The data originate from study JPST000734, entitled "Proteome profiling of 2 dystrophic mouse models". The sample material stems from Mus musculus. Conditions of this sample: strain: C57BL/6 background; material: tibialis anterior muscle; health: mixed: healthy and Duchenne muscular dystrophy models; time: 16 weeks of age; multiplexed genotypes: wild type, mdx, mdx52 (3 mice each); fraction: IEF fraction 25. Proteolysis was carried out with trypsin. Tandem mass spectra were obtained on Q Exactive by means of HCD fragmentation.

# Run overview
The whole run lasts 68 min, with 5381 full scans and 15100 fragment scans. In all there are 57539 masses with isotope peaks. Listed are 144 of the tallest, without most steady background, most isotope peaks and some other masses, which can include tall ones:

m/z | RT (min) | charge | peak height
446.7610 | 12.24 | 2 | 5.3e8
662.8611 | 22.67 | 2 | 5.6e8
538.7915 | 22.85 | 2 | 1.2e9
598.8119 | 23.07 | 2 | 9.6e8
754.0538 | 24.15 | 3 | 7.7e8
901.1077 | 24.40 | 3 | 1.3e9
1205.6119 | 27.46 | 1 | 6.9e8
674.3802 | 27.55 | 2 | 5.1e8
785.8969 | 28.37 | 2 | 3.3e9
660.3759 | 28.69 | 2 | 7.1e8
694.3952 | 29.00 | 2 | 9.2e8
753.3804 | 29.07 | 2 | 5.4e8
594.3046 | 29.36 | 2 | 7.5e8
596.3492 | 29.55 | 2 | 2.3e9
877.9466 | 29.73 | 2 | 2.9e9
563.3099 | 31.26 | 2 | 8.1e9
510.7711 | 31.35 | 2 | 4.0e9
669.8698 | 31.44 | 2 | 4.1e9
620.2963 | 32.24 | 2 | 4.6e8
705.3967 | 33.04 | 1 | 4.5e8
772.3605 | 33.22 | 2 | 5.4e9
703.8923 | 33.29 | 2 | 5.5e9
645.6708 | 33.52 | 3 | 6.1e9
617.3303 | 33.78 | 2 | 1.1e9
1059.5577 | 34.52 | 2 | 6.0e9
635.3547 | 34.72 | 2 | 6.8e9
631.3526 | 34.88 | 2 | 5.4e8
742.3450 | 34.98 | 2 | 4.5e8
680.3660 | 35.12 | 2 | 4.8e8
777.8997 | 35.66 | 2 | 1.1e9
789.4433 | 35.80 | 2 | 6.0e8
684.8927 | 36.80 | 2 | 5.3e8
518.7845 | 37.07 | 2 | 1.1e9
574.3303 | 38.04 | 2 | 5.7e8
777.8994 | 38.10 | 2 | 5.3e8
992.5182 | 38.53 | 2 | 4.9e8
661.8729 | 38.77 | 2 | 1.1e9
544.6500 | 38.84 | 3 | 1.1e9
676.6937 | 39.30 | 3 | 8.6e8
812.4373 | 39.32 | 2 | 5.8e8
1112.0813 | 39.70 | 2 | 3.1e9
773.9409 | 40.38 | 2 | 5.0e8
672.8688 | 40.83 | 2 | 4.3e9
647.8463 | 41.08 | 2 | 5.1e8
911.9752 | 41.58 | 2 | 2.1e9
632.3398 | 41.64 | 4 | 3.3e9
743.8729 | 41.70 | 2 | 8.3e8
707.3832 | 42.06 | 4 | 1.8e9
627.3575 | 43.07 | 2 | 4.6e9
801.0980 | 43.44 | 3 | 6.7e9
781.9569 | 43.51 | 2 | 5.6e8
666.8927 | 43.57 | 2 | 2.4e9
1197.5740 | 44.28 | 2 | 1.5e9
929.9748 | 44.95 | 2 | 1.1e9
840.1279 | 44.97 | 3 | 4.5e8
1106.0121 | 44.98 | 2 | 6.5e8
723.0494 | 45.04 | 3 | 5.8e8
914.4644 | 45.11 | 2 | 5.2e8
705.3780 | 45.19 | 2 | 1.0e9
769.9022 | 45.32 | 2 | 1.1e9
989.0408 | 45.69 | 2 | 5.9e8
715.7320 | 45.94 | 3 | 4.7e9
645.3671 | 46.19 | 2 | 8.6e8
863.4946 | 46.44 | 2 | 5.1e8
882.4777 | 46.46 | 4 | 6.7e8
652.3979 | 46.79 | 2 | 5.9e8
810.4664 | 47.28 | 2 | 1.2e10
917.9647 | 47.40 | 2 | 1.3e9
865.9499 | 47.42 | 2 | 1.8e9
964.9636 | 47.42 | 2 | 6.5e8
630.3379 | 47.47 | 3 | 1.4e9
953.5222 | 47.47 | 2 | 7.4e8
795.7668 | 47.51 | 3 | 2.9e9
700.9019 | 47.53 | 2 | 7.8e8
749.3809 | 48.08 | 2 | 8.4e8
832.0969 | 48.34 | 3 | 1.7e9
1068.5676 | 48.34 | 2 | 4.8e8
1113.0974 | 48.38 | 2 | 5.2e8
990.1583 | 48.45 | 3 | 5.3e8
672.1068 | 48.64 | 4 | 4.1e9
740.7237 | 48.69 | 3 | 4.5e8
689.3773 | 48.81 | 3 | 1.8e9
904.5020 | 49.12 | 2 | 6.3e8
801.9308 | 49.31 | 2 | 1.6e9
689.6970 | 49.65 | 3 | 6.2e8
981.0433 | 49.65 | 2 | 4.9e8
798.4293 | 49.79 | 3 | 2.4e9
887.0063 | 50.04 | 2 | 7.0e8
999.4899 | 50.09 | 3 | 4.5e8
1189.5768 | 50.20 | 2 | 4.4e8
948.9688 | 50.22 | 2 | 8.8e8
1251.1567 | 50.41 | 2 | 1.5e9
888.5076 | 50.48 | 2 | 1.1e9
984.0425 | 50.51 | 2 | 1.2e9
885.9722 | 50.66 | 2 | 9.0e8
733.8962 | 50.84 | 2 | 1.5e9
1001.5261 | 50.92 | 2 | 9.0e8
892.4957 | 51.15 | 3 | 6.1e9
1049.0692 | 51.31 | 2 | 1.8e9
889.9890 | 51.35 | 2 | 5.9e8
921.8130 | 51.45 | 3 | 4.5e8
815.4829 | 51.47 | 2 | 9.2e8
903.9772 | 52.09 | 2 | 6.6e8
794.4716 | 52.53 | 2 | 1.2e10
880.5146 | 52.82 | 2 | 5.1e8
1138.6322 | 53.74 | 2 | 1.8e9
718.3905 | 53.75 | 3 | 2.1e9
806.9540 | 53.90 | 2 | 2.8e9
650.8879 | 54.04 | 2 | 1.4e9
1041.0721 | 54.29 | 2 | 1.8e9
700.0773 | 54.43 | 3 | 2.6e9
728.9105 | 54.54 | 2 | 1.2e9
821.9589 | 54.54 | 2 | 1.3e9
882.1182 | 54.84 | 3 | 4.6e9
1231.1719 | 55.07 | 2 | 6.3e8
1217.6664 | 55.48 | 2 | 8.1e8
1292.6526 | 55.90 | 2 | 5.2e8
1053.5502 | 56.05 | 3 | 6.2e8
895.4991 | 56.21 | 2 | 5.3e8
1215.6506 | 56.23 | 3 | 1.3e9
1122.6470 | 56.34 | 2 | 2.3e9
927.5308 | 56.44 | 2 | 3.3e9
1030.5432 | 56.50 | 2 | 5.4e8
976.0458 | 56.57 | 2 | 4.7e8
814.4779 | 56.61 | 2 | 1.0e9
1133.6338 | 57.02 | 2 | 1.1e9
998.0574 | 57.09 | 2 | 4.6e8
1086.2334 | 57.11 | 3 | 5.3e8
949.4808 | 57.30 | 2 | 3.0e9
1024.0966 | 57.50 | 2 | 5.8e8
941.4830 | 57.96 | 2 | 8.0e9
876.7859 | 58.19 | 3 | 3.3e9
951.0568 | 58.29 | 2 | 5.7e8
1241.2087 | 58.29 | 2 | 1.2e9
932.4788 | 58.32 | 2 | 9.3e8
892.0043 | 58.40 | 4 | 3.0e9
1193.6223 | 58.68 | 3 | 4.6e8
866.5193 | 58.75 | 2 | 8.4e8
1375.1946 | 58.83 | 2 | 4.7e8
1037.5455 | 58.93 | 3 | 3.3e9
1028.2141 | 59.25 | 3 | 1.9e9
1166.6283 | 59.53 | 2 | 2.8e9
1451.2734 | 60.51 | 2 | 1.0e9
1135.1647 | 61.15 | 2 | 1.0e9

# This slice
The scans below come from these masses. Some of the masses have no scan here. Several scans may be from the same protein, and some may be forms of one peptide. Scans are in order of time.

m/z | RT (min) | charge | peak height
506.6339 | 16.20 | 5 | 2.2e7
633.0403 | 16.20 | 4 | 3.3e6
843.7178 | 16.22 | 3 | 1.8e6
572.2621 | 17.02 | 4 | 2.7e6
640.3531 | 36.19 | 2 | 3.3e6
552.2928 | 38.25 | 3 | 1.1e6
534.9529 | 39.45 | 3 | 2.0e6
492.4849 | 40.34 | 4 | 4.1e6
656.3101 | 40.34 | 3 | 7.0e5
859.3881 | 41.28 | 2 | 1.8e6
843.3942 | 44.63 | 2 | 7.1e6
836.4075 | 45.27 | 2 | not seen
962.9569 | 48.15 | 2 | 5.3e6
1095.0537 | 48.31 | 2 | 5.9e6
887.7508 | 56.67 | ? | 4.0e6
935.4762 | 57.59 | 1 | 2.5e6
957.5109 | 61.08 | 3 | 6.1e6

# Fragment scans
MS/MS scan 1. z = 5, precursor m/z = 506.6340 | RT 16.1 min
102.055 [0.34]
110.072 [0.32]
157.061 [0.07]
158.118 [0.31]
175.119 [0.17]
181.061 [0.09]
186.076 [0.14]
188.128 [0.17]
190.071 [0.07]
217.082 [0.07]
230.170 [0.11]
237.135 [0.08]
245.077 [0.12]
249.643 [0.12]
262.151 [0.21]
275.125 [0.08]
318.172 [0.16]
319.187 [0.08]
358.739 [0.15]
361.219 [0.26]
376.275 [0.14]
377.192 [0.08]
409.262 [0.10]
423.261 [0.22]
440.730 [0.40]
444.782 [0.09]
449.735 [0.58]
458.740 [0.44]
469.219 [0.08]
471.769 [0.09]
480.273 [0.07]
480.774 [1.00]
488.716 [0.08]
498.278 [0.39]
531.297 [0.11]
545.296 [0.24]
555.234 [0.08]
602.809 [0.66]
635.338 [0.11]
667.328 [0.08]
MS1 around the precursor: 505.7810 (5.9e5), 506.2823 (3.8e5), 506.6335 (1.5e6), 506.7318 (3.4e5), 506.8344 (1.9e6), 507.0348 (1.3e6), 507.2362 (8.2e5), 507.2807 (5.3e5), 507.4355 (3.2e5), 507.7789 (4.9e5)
ID: [TMT6plex]-K[TMT6plex]EEDEDESDEDDHHVSR
Posterior probability: 99%
Next best: none
From: Histidine-rich calcium-binding protein (Hrc, Q9WVE4)
Identified fragments: 480.774 [b4++] | 602.809 [b6++] | 498.278 [y4] | 102.055 [imm E] | 110.072 [imm H] | 361.219 [y3] | 545.296 [b5++] | 423.261 [b3++] | 262.151 [y2] | 175.119 [y1] | 318.172 [y5++] | 358.739 [b2++] | 245.077 [internal-ED] | 249.643 [y4++] | 635.338 [y5] | 230.170 [cleaved tag] | 471.769 [b4-H2O++] | 667.328 [b7++] | 488.716 [y8-H2O++] | 237.135 [internal-HV] | 275.125 [internal-HH] | 555.234 [y9++] | 217.082 [internal-ES]

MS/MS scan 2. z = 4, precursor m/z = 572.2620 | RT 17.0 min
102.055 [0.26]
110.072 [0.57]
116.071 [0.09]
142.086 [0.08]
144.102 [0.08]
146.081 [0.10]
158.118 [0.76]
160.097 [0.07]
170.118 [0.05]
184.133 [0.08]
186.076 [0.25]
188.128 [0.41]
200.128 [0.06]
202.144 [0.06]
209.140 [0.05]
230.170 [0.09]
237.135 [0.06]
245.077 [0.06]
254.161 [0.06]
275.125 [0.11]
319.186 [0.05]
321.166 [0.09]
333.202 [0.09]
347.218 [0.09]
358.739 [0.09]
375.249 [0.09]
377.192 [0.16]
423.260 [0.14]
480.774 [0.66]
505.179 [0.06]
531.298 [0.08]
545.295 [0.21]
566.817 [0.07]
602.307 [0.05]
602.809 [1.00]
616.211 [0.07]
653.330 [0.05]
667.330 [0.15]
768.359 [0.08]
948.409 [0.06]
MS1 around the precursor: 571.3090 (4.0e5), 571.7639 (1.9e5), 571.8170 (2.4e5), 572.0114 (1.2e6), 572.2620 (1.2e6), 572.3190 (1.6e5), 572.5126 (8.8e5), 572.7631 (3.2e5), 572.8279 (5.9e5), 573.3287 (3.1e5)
Relative to scan 1, the neutral mass is about 243.11 Da lighter. Recurring here: scan 1's b2++, b3++, b4++, b5++, b6++ and b7++.
ID: [TMT6plex]-K[TMT6plex]EEDEDESDEDDHHV
Posterior probability: 90%
Next best: none
From: Histidine-rich calcium-binding protein (Hrc, Q9WVE4)
Identified fragments: 602.809 [b6++] | 480.774 [b4++] | 110.072 [imm H] | 102.055 [imm E] | 545.295 [b5++] | 667.330 [b7++] | 423.260 [b3++] | 275.125 [internal-HH] | 230.170 [cleaved tag] | 358.739 [b2++] | 768.359 [b9++] | 505.179 [internal-DDHH] | 245.077 [internal-ED] | 237.135 [y2-H2O]

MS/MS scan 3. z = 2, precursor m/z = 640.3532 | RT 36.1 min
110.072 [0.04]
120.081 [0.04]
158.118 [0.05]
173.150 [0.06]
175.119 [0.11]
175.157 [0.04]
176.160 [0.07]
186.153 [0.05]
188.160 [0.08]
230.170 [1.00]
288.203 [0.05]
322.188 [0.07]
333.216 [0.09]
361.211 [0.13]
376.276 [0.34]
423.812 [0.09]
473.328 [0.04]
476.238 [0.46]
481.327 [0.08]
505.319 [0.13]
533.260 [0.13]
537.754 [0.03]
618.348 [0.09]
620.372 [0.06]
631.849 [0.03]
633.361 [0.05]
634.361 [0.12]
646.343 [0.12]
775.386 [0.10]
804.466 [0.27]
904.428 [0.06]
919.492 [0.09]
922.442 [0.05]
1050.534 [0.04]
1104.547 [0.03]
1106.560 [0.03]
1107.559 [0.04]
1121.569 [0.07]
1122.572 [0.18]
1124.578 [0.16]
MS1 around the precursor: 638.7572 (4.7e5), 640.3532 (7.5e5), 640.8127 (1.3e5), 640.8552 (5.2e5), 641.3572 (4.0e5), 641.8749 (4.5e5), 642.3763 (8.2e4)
ID: [TMT6plex]-MDGIEEK[TMT6plex]
Posterior probability: 99%
Next best: none
From: FAS-associated death domain protein (Fadd, Q61160)
Identified fragments: 230.170 [cleaved tag] | 476.238 [b2] | 376.276 [y1] | 804.466 [y5] | 505.319 [y2] | 361.211 [b1] | 533.260 [b3] | 646.343 [b4] | 634.361 [y3] | 775.386 [b5] | 333.216 [a1] | 618.348 [a4] | 919.492 [y6] | 904.428 [b6]

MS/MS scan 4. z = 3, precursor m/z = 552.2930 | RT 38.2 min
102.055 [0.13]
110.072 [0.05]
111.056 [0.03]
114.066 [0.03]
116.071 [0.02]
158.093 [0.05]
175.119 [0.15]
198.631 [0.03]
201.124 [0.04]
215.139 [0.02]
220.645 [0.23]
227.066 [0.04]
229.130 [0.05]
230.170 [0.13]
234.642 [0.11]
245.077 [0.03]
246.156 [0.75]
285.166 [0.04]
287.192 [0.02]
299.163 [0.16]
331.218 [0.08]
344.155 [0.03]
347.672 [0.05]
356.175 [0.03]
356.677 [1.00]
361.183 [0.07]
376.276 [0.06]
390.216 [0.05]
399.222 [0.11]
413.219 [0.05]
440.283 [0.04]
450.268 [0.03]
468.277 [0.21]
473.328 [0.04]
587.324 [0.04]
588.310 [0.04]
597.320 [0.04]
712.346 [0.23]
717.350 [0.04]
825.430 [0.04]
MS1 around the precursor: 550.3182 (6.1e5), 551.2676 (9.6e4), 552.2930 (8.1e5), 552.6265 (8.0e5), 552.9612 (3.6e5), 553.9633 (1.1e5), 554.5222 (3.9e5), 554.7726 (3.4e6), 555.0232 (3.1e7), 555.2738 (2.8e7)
ID: [TMT6plex]-THEDILENLDAR
Posterior probability: 99%
Next best: none
From: 3-mercaptopyruvate sulfurtransferase (Mpst, Q99J99)
Identified fragments: 356.677 [b4++] | 246.156 [y2] | 712.346 [b4] | 468.277 [b2] | 299.163 [b3++] | 175.119 [y1] | 230.170 [cleaved tag] | 102.055 [imm E] | 234.642 [b2++] | 331.218 [b1] | 361.183 [y3] | 110.072 [imm H] | 158.093 [y1-NH3] | 413.219 [b5++] | 229.130 [y2-NH3] | 347.672 [b4-H2O++] | 227.066 [internal-ED-H2O] | 440.283 [a2] | 597.320 [b3] | 825.430 [b5] | 717.350 [y6] | 588.310 [y5] | 450.268 [b2-H2O] | 344.155 [y3-NH3] | 245.077 [internal-ED]

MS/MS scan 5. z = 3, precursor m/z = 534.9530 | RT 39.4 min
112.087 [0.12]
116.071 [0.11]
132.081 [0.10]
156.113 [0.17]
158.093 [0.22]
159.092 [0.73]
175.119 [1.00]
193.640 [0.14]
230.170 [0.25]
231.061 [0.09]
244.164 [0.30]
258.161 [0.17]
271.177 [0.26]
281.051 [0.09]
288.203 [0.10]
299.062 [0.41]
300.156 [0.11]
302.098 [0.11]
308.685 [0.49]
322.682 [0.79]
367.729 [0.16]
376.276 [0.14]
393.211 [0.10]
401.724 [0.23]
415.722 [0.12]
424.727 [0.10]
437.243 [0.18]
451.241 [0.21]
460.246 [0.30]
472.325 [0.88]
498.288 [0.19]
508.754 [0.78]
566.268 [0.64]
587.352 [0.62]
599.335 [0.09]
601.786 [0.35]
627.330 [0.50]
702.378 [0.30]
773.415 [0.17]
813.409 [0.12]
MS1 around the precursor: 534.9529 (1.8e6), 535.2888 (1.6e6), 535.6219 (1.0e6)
ID: [TMT6plex]-REEWAN[Deamidated]DALLR
Posterior probability: 99%
Next best: none
From: Ecto-ADP-ribosyltransferase 3 (Art3, Q8R2G4)
Identified fragments: 175.119 [y1] | 472.325 [y4] | 322.682 [b3++] | 508.754 [b6++] | 159.092 [imm W] | 566.268 [b7++] | 587.352 [y5] | 627.330 [b3-NH3] | 601.786 [b8++] | 702.378 [y6] | 271.177 [y2-NH3] | 230.170 [cleaved tag] | 158.093 [y1-NH3] | 451.241 [b5++] | 498.288 [b2-NH3] | 773.415 [y7] | 258.161 [b2++] | 193.640 [b1++] | 415.722 [b4++] | 813.409 [b4-NH3] | 112.087 [imm R-NH3] | 302.098 [internal-AN[Deamidated]D] | 300.156 [internal-DAL] | 288.203 [y2] | 231.061 [internal-N[Deamidated]D]

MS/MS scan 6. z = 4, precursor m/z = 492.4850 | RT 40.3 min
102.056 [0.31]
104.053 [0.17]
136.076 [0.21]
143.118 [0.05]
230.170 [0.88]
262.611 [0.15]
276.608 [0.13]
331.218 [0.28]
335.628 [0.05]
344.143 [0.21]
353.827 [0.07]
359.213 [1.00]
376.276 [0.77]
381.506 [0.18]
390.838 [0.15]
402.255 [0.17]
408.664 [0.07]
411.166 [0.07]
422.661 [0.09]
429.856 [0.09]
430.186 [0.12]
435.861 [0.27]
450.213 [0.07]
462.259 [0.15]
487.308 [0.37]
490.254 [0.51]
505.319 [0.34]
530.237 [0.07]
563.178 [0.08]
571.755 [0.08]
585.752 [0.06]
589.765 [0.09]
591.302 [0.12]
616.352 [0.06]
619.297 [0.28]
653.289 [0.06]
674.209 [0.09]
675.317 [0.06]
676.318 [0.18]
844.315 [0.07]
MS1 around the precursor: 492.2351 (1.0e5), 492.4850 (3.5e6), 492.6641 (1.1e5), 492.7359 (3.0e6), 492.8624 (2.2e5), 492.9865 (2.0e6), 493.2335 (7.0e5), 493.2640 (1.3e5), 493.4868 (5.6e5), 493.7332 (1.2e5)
ID: [TMT6plex]-EMEGLSQQYEEK[TMT6plex] and a calcium ion in place of two protons (+37.947 Da), position not fixed by the fragments
Posterior probability: 90%
Next best: none
From: Myosin-11 (Myh11, O08638)
Identified fragments: 359.213 [b1] | 230.170 [cleaved tag] | 376.276 [y1] | 490.254 [b2] | 487.308 [y2-H2O] | 505.319 [y2] | 102.056 [imm E] | 331.218 [a1] | 619.297 [b3] | 136.076 [imm Y] | 676.318 [b4] | 104.053 [imm M] | 462.259 [a2] | 591.302 [a3] | 589.765 [y7++]

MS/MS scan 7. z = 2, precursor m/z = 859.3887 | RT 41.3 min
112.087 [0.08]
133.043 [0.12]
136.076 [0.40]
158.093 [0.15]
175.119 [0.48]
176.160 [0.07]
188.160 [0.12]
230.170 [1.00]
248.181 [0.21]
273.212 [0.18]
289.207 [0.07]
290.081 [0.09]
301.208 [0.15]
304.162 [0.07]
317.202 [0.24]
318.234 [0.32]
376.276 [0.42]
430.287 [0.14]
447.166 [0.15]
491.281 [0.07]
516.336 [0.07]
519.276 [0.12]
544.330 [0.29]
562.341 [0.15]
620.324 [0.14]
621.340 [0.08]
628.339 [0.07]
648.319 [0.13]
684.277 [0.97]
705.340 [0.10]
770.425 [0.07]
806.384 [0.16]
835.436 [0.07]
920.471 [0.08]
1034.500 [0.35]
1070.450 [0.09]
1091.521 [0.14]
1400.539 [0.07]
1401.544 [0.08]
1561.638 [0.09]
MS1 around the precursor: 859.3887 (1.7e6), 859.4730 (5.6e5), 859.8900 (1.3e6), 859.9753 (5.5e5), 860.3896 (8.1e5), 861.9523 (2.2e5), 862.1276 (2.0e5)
ID: [TMT6plex]-AW[Dioxidation]EGTLDGYC[Carbamidomethyl]ER
Posterior probability: 90%
Next best: none
From: Extracellular matrix protein 1 (Ecm1, Q61508)
Identified fragments: 230.170 [cleaved tag] | 684.277 [y5] | 175.119 [y1] | 136.076 [imm Y] | 1034.500 [b7] | 273.212 [a1] | 806.384 [b5] | 301.208 [b1] | 447.166 [y3-NH3] | 158.093 [y1-NH3] | 1091.521 [b8] | 620.324 [a3] | 648.319 [b3] | 519.276 [b2] | 133.043 [imm C(cam)] | 705.340 [b4] | 1070.450 [y9] | 290.081 [internal-C[Carbamidomethyl]E] | 1401.544 [y11-NH3 iso1] | 112.087 [imm R-NH3] | 1400.539 [y11-NH3] | 491.281 [a2] | 304.162 [y2]

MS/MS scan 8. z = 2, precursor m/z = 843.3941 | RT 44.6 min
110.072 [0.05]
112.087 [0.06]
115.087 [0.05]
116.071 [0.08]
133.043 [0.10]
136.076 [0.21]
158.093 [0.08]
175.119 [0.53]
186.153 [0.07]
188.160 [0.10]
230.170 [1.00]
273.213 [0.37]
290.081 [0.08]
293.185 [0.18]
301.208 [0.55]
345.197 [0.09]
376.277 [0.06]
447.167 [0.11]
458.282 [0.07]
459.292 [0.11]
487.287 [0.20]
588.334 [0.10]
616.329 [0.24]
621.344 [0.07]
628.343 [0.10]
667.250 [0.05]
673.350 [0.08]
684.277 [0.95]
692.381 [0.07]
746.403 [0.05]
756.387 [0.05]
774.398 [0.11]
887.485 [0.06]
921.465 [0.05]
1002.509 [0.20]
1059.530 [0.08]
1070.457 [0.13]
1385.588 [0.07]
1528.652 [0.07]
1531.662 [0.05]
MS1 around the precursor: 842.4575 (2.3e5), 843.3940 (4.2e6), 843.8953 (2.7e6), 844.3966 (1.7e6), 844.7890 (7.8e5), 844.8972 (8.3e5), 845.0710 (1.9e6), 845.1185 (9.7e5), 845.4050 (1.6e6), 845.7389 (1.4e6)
Compared with scan 7, the neutral mass is about 31.99 Da lighter. Recurring here: that scan's b1, y1, y5 and y9. Shifted by that mass: that scan's b2 to 487.287, b3 to 616.329, b4 to 673.350, b5 to 774.398, b7 to 1002.509.
ID: [TMT6plex]-AWEGTLDGYC[Carbamidomethyl]ER
Posterior probability: 99%
Next best: none
From: Extracellular matrix protein 1 (Ecm1, Q61508)
Identified fragments: 230.170 [cleaved tag] | 684.277 [y5] | 301.208 [b1] | 175.119 [y1] | 273.213 [a1] | 616.329 [b3] | 136.076 [imm Y] | 487.287 [b2] | 1002.509 [b7] | 1070.457 [y9] | 459.292 [a2] | 774.398 [b5] | 447.167 [y3-NH3] | 588.334 [a3] | 133.043 [imm C(cam)] | 290.081 [internal-C[Carbamidomethyl]E] | 673.350 [b4] | 1059.530 [b8] | 158.093 [y1-NH3] | 1385.588 [y11] | 887.485 [b6] | 112.087 [imm R-NH3] | 667.250 [y5-NH3] | 756.387 [b5-H2O] | 746.403 [a5]

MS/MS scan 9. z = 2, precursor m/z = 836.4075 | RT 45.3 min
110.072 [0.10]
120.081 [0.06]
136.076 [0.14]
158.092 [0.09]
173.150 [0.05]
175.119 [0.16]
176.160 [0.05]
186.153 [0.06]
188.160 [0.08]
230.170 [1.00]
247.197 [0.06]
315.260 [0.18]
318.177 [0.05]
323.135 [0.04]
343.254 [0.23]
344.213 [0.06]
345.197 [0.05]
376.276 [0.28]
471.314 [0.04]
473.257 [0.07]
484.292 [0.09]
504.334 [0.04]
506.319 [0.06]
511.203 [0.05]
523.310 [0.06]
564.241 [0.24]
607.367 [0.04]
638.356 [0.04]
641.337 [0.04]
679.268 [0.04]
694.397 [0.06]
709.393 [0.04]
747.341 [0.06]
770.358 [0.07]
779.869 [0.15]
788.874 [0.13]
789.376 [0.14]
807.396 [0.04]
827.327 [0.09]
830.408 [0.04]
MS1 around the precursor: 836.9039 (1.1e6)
ID: [TMT6plex]-IYTSIGEDYD[Dehydrated]ER
Posterior probability: 80%
Next best: [TMT6plex]-IYTSIGEDYDE[Dehydrated]R 10%
The site of the modification is ambiguous.
From: Prohibitin 1 (Phb1, P67778)
Identified fragments, assuming the first: 230.170 [cleaved tag] | 564.241 [y4] | 343.254 [b1] | 315.260 [a1] | 175.119 [y1] | 136.076 [imm Y] | 158.092 [y1-NH3] | 694.397 [b4] | 506.319 [b2] | 679.268 [y5] | 607.367 [b3]

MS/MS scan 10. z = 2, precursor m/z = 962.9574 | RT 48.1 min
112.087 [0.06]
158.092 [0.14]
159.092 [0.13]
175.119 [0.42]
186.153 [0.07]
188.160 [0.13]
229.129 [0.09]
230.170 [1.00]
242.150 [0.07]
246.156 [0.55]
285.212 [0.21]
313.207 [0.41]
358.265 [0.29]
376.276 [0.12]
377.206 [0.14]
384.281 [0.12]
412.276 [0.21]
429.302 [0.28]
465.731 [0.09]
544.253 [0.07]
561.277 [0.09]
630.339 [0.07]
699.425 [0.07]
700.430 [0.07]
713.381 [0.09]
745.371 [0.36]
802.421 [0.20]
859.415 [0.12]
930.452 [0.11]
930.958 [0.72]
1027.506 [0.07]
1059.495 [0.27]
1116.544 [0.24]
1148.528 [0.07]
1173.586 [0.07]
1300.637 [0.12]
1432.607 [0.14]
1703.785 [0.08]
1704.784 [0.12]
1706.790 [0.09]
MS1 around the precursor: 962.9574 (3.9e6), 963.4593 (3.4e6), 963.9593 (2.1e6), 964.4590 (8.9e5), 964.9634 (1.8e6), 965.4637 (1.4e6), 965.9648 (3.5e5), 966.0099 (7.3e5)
ID: [TMT6plex]-M[Oxidation]VW[Dioxidation]DNAEIQWEAR
Posterior probability: 85%
Next best: none
From: Ecto-ADP-ribosyltransferase 3 (Art3, Q8R2G4)
Identified fragments: 230.170 [cleaved tag] | 930.958 [precursor-CH4SO++] | 246.156 [y2] | 175.119 [y1] | 745.371 [b4-CH4SO] | 1059.495 [b7-CH4SO] | 1116.544 [y9] | 412.276 [b2-CH4SO] | 802.421 [y6] | 377.206 [b1] | 1432.607 [y11-NH3] | 158.092 [y1-NH3] | 159.092 [imm W] | 859.415 [b5-CH4SO] | 1300.637 [b9-CH4SO] | 930.452 [b6-CH4SO] | 561.277 [y4] | 229.129 [y2-NH3] | 544.253 [y4-NH3] | 112.087 [imm R-NH3]

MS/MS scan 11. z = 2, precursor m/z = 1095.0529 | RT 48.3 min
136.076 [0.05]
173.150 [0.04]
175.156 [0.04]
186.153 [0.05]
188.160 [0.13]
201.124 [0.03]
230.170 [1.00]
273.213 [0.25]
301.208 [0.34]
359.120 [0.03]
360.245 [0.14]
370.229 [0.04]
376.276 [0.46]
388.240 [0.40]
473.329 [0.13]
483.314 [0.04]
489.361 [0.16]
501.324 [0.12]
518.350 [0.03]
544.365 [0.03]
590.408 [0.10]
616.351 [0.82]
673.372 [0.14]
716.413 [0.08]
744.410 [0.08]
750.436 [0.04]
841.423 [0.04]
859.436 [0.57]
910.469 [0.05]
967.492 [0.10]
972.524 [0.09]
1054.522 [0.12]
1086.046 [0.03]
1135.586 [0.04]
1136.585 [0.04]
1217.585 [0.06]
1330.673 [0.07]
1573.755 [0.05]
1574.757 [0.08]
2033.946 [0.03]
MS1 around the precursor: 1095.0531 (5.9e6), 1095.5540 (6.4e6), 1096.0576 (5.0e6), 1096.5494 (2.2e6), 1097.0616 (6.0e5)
ID: [TMT6plex]-ASLN[Deamidated]GADIYSGC[Carbamidomethyl]C[Carbamidomethyl]TLK[TMT6plex]
Posterior probability: 99%
Next best: none
From: Heterogeneous nuclear ribonucleoprotein L (Hnrnpl, Q8R081)
Identified fragments: 230.170 [cleaved tag] | 616.351 [b4] | 859.436 [b7] | 376.276 [y1] | 388.240 [b2] | 301.208 [b1] | 273.213 [a1] | 489.361 [y2] | 673.372 [b5] | 360.245 [a2] | 473.329 [a3] | 501.324 [b3] | 1054.522 [y7] | 590.408 [y3] | 967.492 [y6] | 972.524 [b8] | 716.413 [a6] | 1574.757 [y12 iso1] | 744.410 [b6] | 1330.673 [y9] | 1217.585 [y8] | 910.469 [y5] | 1573.755 [y12] | 136.076 [imm Y] | 483.314 [b3-H2O] | 750.436 [y4] | 370.229 [b2-H2O] | 841.423 [b7-H2O] | 1135.586 [b9] | 1136.585 [b9 iso1] | 1086.046 [precursor-H2O++] | 359.120 [internal-N[Deamidated]GAD] | 201.124 [internal-SL]

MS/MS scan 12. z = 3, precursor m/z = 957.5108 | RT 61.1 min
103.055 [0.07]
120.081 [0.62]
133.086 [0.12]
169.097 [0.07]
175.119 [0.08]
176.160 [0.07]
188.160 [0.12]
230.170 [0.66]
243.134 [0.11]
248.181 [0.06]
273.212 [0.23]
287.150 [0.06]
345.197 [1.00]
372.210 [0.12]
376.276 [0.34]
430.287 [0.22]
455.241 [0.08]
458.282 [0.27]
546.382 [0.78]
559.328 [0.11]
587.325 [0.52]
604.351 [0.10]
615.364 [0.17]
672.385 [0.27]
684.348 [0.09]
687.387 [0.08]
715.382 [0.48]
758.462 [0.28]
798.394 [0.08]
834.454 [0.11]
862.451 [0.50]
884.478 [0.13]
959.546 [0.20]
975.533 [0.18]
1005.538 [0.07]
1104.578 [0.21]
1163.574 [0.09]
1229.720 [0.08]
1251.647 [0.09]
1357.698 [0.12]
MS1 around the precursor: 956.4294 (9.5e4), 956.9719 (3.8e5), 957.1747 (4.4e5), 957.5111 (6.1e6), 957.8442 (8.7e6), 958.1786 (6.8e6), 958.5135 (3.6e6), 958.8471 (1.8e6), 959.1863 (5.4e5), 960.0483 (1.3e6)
ID: [TMT6plex]-DIEQFIEFFENPAFRPDGLK[TMT6plex]
Posterior probability: 99%
Next best: none
From: Elongator complex protein 3 (Elp3, Q9CZX0)
Identified fragments: 345.197 [b1] | 546.382 [y3] | 230.170 [cleaved tag] | 120.081 [imm F] | 587.325 [b3] | 862.451 [b5] | 715.382 [b4] | 376.276 [y1] | 758.462 [y5] | 672.385 [y10++] | 458.282 [b2] | 430.287 [a2] | 1104.578 [b7] | 975.533 [b6] | 615.364 [y9++] | 559.328 [a3] | 243.134 [internal-IE] | 834.454 [a5] | 684.348 [internal-PAFRPD] | 1251.647 [b8] | 1229.720 [y9] | 687.387 [a4] | 169.097 [internal-PA]

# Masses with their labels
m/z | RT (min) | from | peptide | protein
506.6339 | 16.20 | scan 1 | [TMT6plex]-K[TMT6plex]EEDEDESDEDDHHVSR | Hrc
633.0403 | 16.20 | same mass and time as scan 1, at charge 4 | [TMT6plex]-K[TMT6plex]EEDEDESDEDDHHVSR | Hrc
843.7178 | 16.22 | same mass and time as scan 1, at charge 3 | [TMT6plex]-K[TMT6plex]EEDEDESDEDDHHVSR | Hrc
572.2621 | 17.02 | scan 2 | [TMT6plex]-K[TMT6plex]EEDEDESDEDDHHV | Hrc
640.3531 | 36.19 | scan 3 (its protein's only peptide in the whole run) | [TMT6plex]-MDGIEEK[TMT6plex] | Fadd (rests on one peptide)
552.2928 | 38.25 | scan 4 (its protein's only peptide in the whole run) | [TMT6plex]-THEDILENLDAR | Mpst (rests on one peptide)
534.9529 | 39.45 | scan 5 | [TMT6plex]-REEWAN[Deamidated]DALLR | Art3
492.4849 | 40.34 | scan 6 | [TMT6plex]-EMEGLSQQYEEK[TMT6plex] and a calcium ion in place of two protons (+37.947 Da), position not fixed by the fragments | Myh11
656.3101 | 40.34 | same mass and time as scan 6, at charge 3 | [TMT6plex]-EMEGLSQQYEEK[TMT6plex] + a calcium ion in place of two protons (+37.947 Da) (site open) | Myh11
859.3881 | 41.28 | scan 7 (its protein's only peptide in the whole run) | [TMT6plex]-AW[Dioxidation]EGTLDGYC[Carbamidomethyl]ER | Ecm1 (rests on one peptide)
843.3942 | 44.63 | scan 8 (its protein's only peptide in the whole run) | [TMT6plex]-AWEGTLDGYC[Carbamidomethyl]ER | Ecm1 (rests on one peptide)
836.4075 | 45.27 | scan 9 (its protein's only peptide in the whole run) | [TMT6plex]-IYTSIGEDYD[Dehydrated]ER (site uncertain) | Phb1 (rests on one peptide)
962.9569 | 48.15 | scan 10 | [TMT6plex]-M[Oxidation]VW[Dioxidation]DNAEIQWEAR | Art3
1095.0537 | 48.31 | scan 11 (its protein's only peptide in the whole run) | [TMT6plex]-ASLN[Deamidated]GADIYSGC[Carbamidomethyl]C[Carbamidomethyl]TLK[TMT6plex] | Hnrnpl (rests on one peptide)
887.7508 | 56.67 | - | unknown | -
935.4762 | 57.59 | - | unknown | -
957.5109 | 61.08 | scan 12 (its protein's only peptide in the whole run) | [TMT6plex]-DIEQFIEFFENPAFRPDGLK[TMT6plex] | Elp3 (rests on one peptide)

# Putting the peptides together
- Scans 1 and 2: 2 peptides of Histidine-rich calcium-binding protein (Hrc, Q9WVE4). These scans cover residues 317-333 of its 738 residues.
- Scans 5 and 10: 2 peptides of Ecto-ADP-ribosyltransferase 3 (Art3, Q8R2G4). These scans cover residues 57-80 of its 371 residues.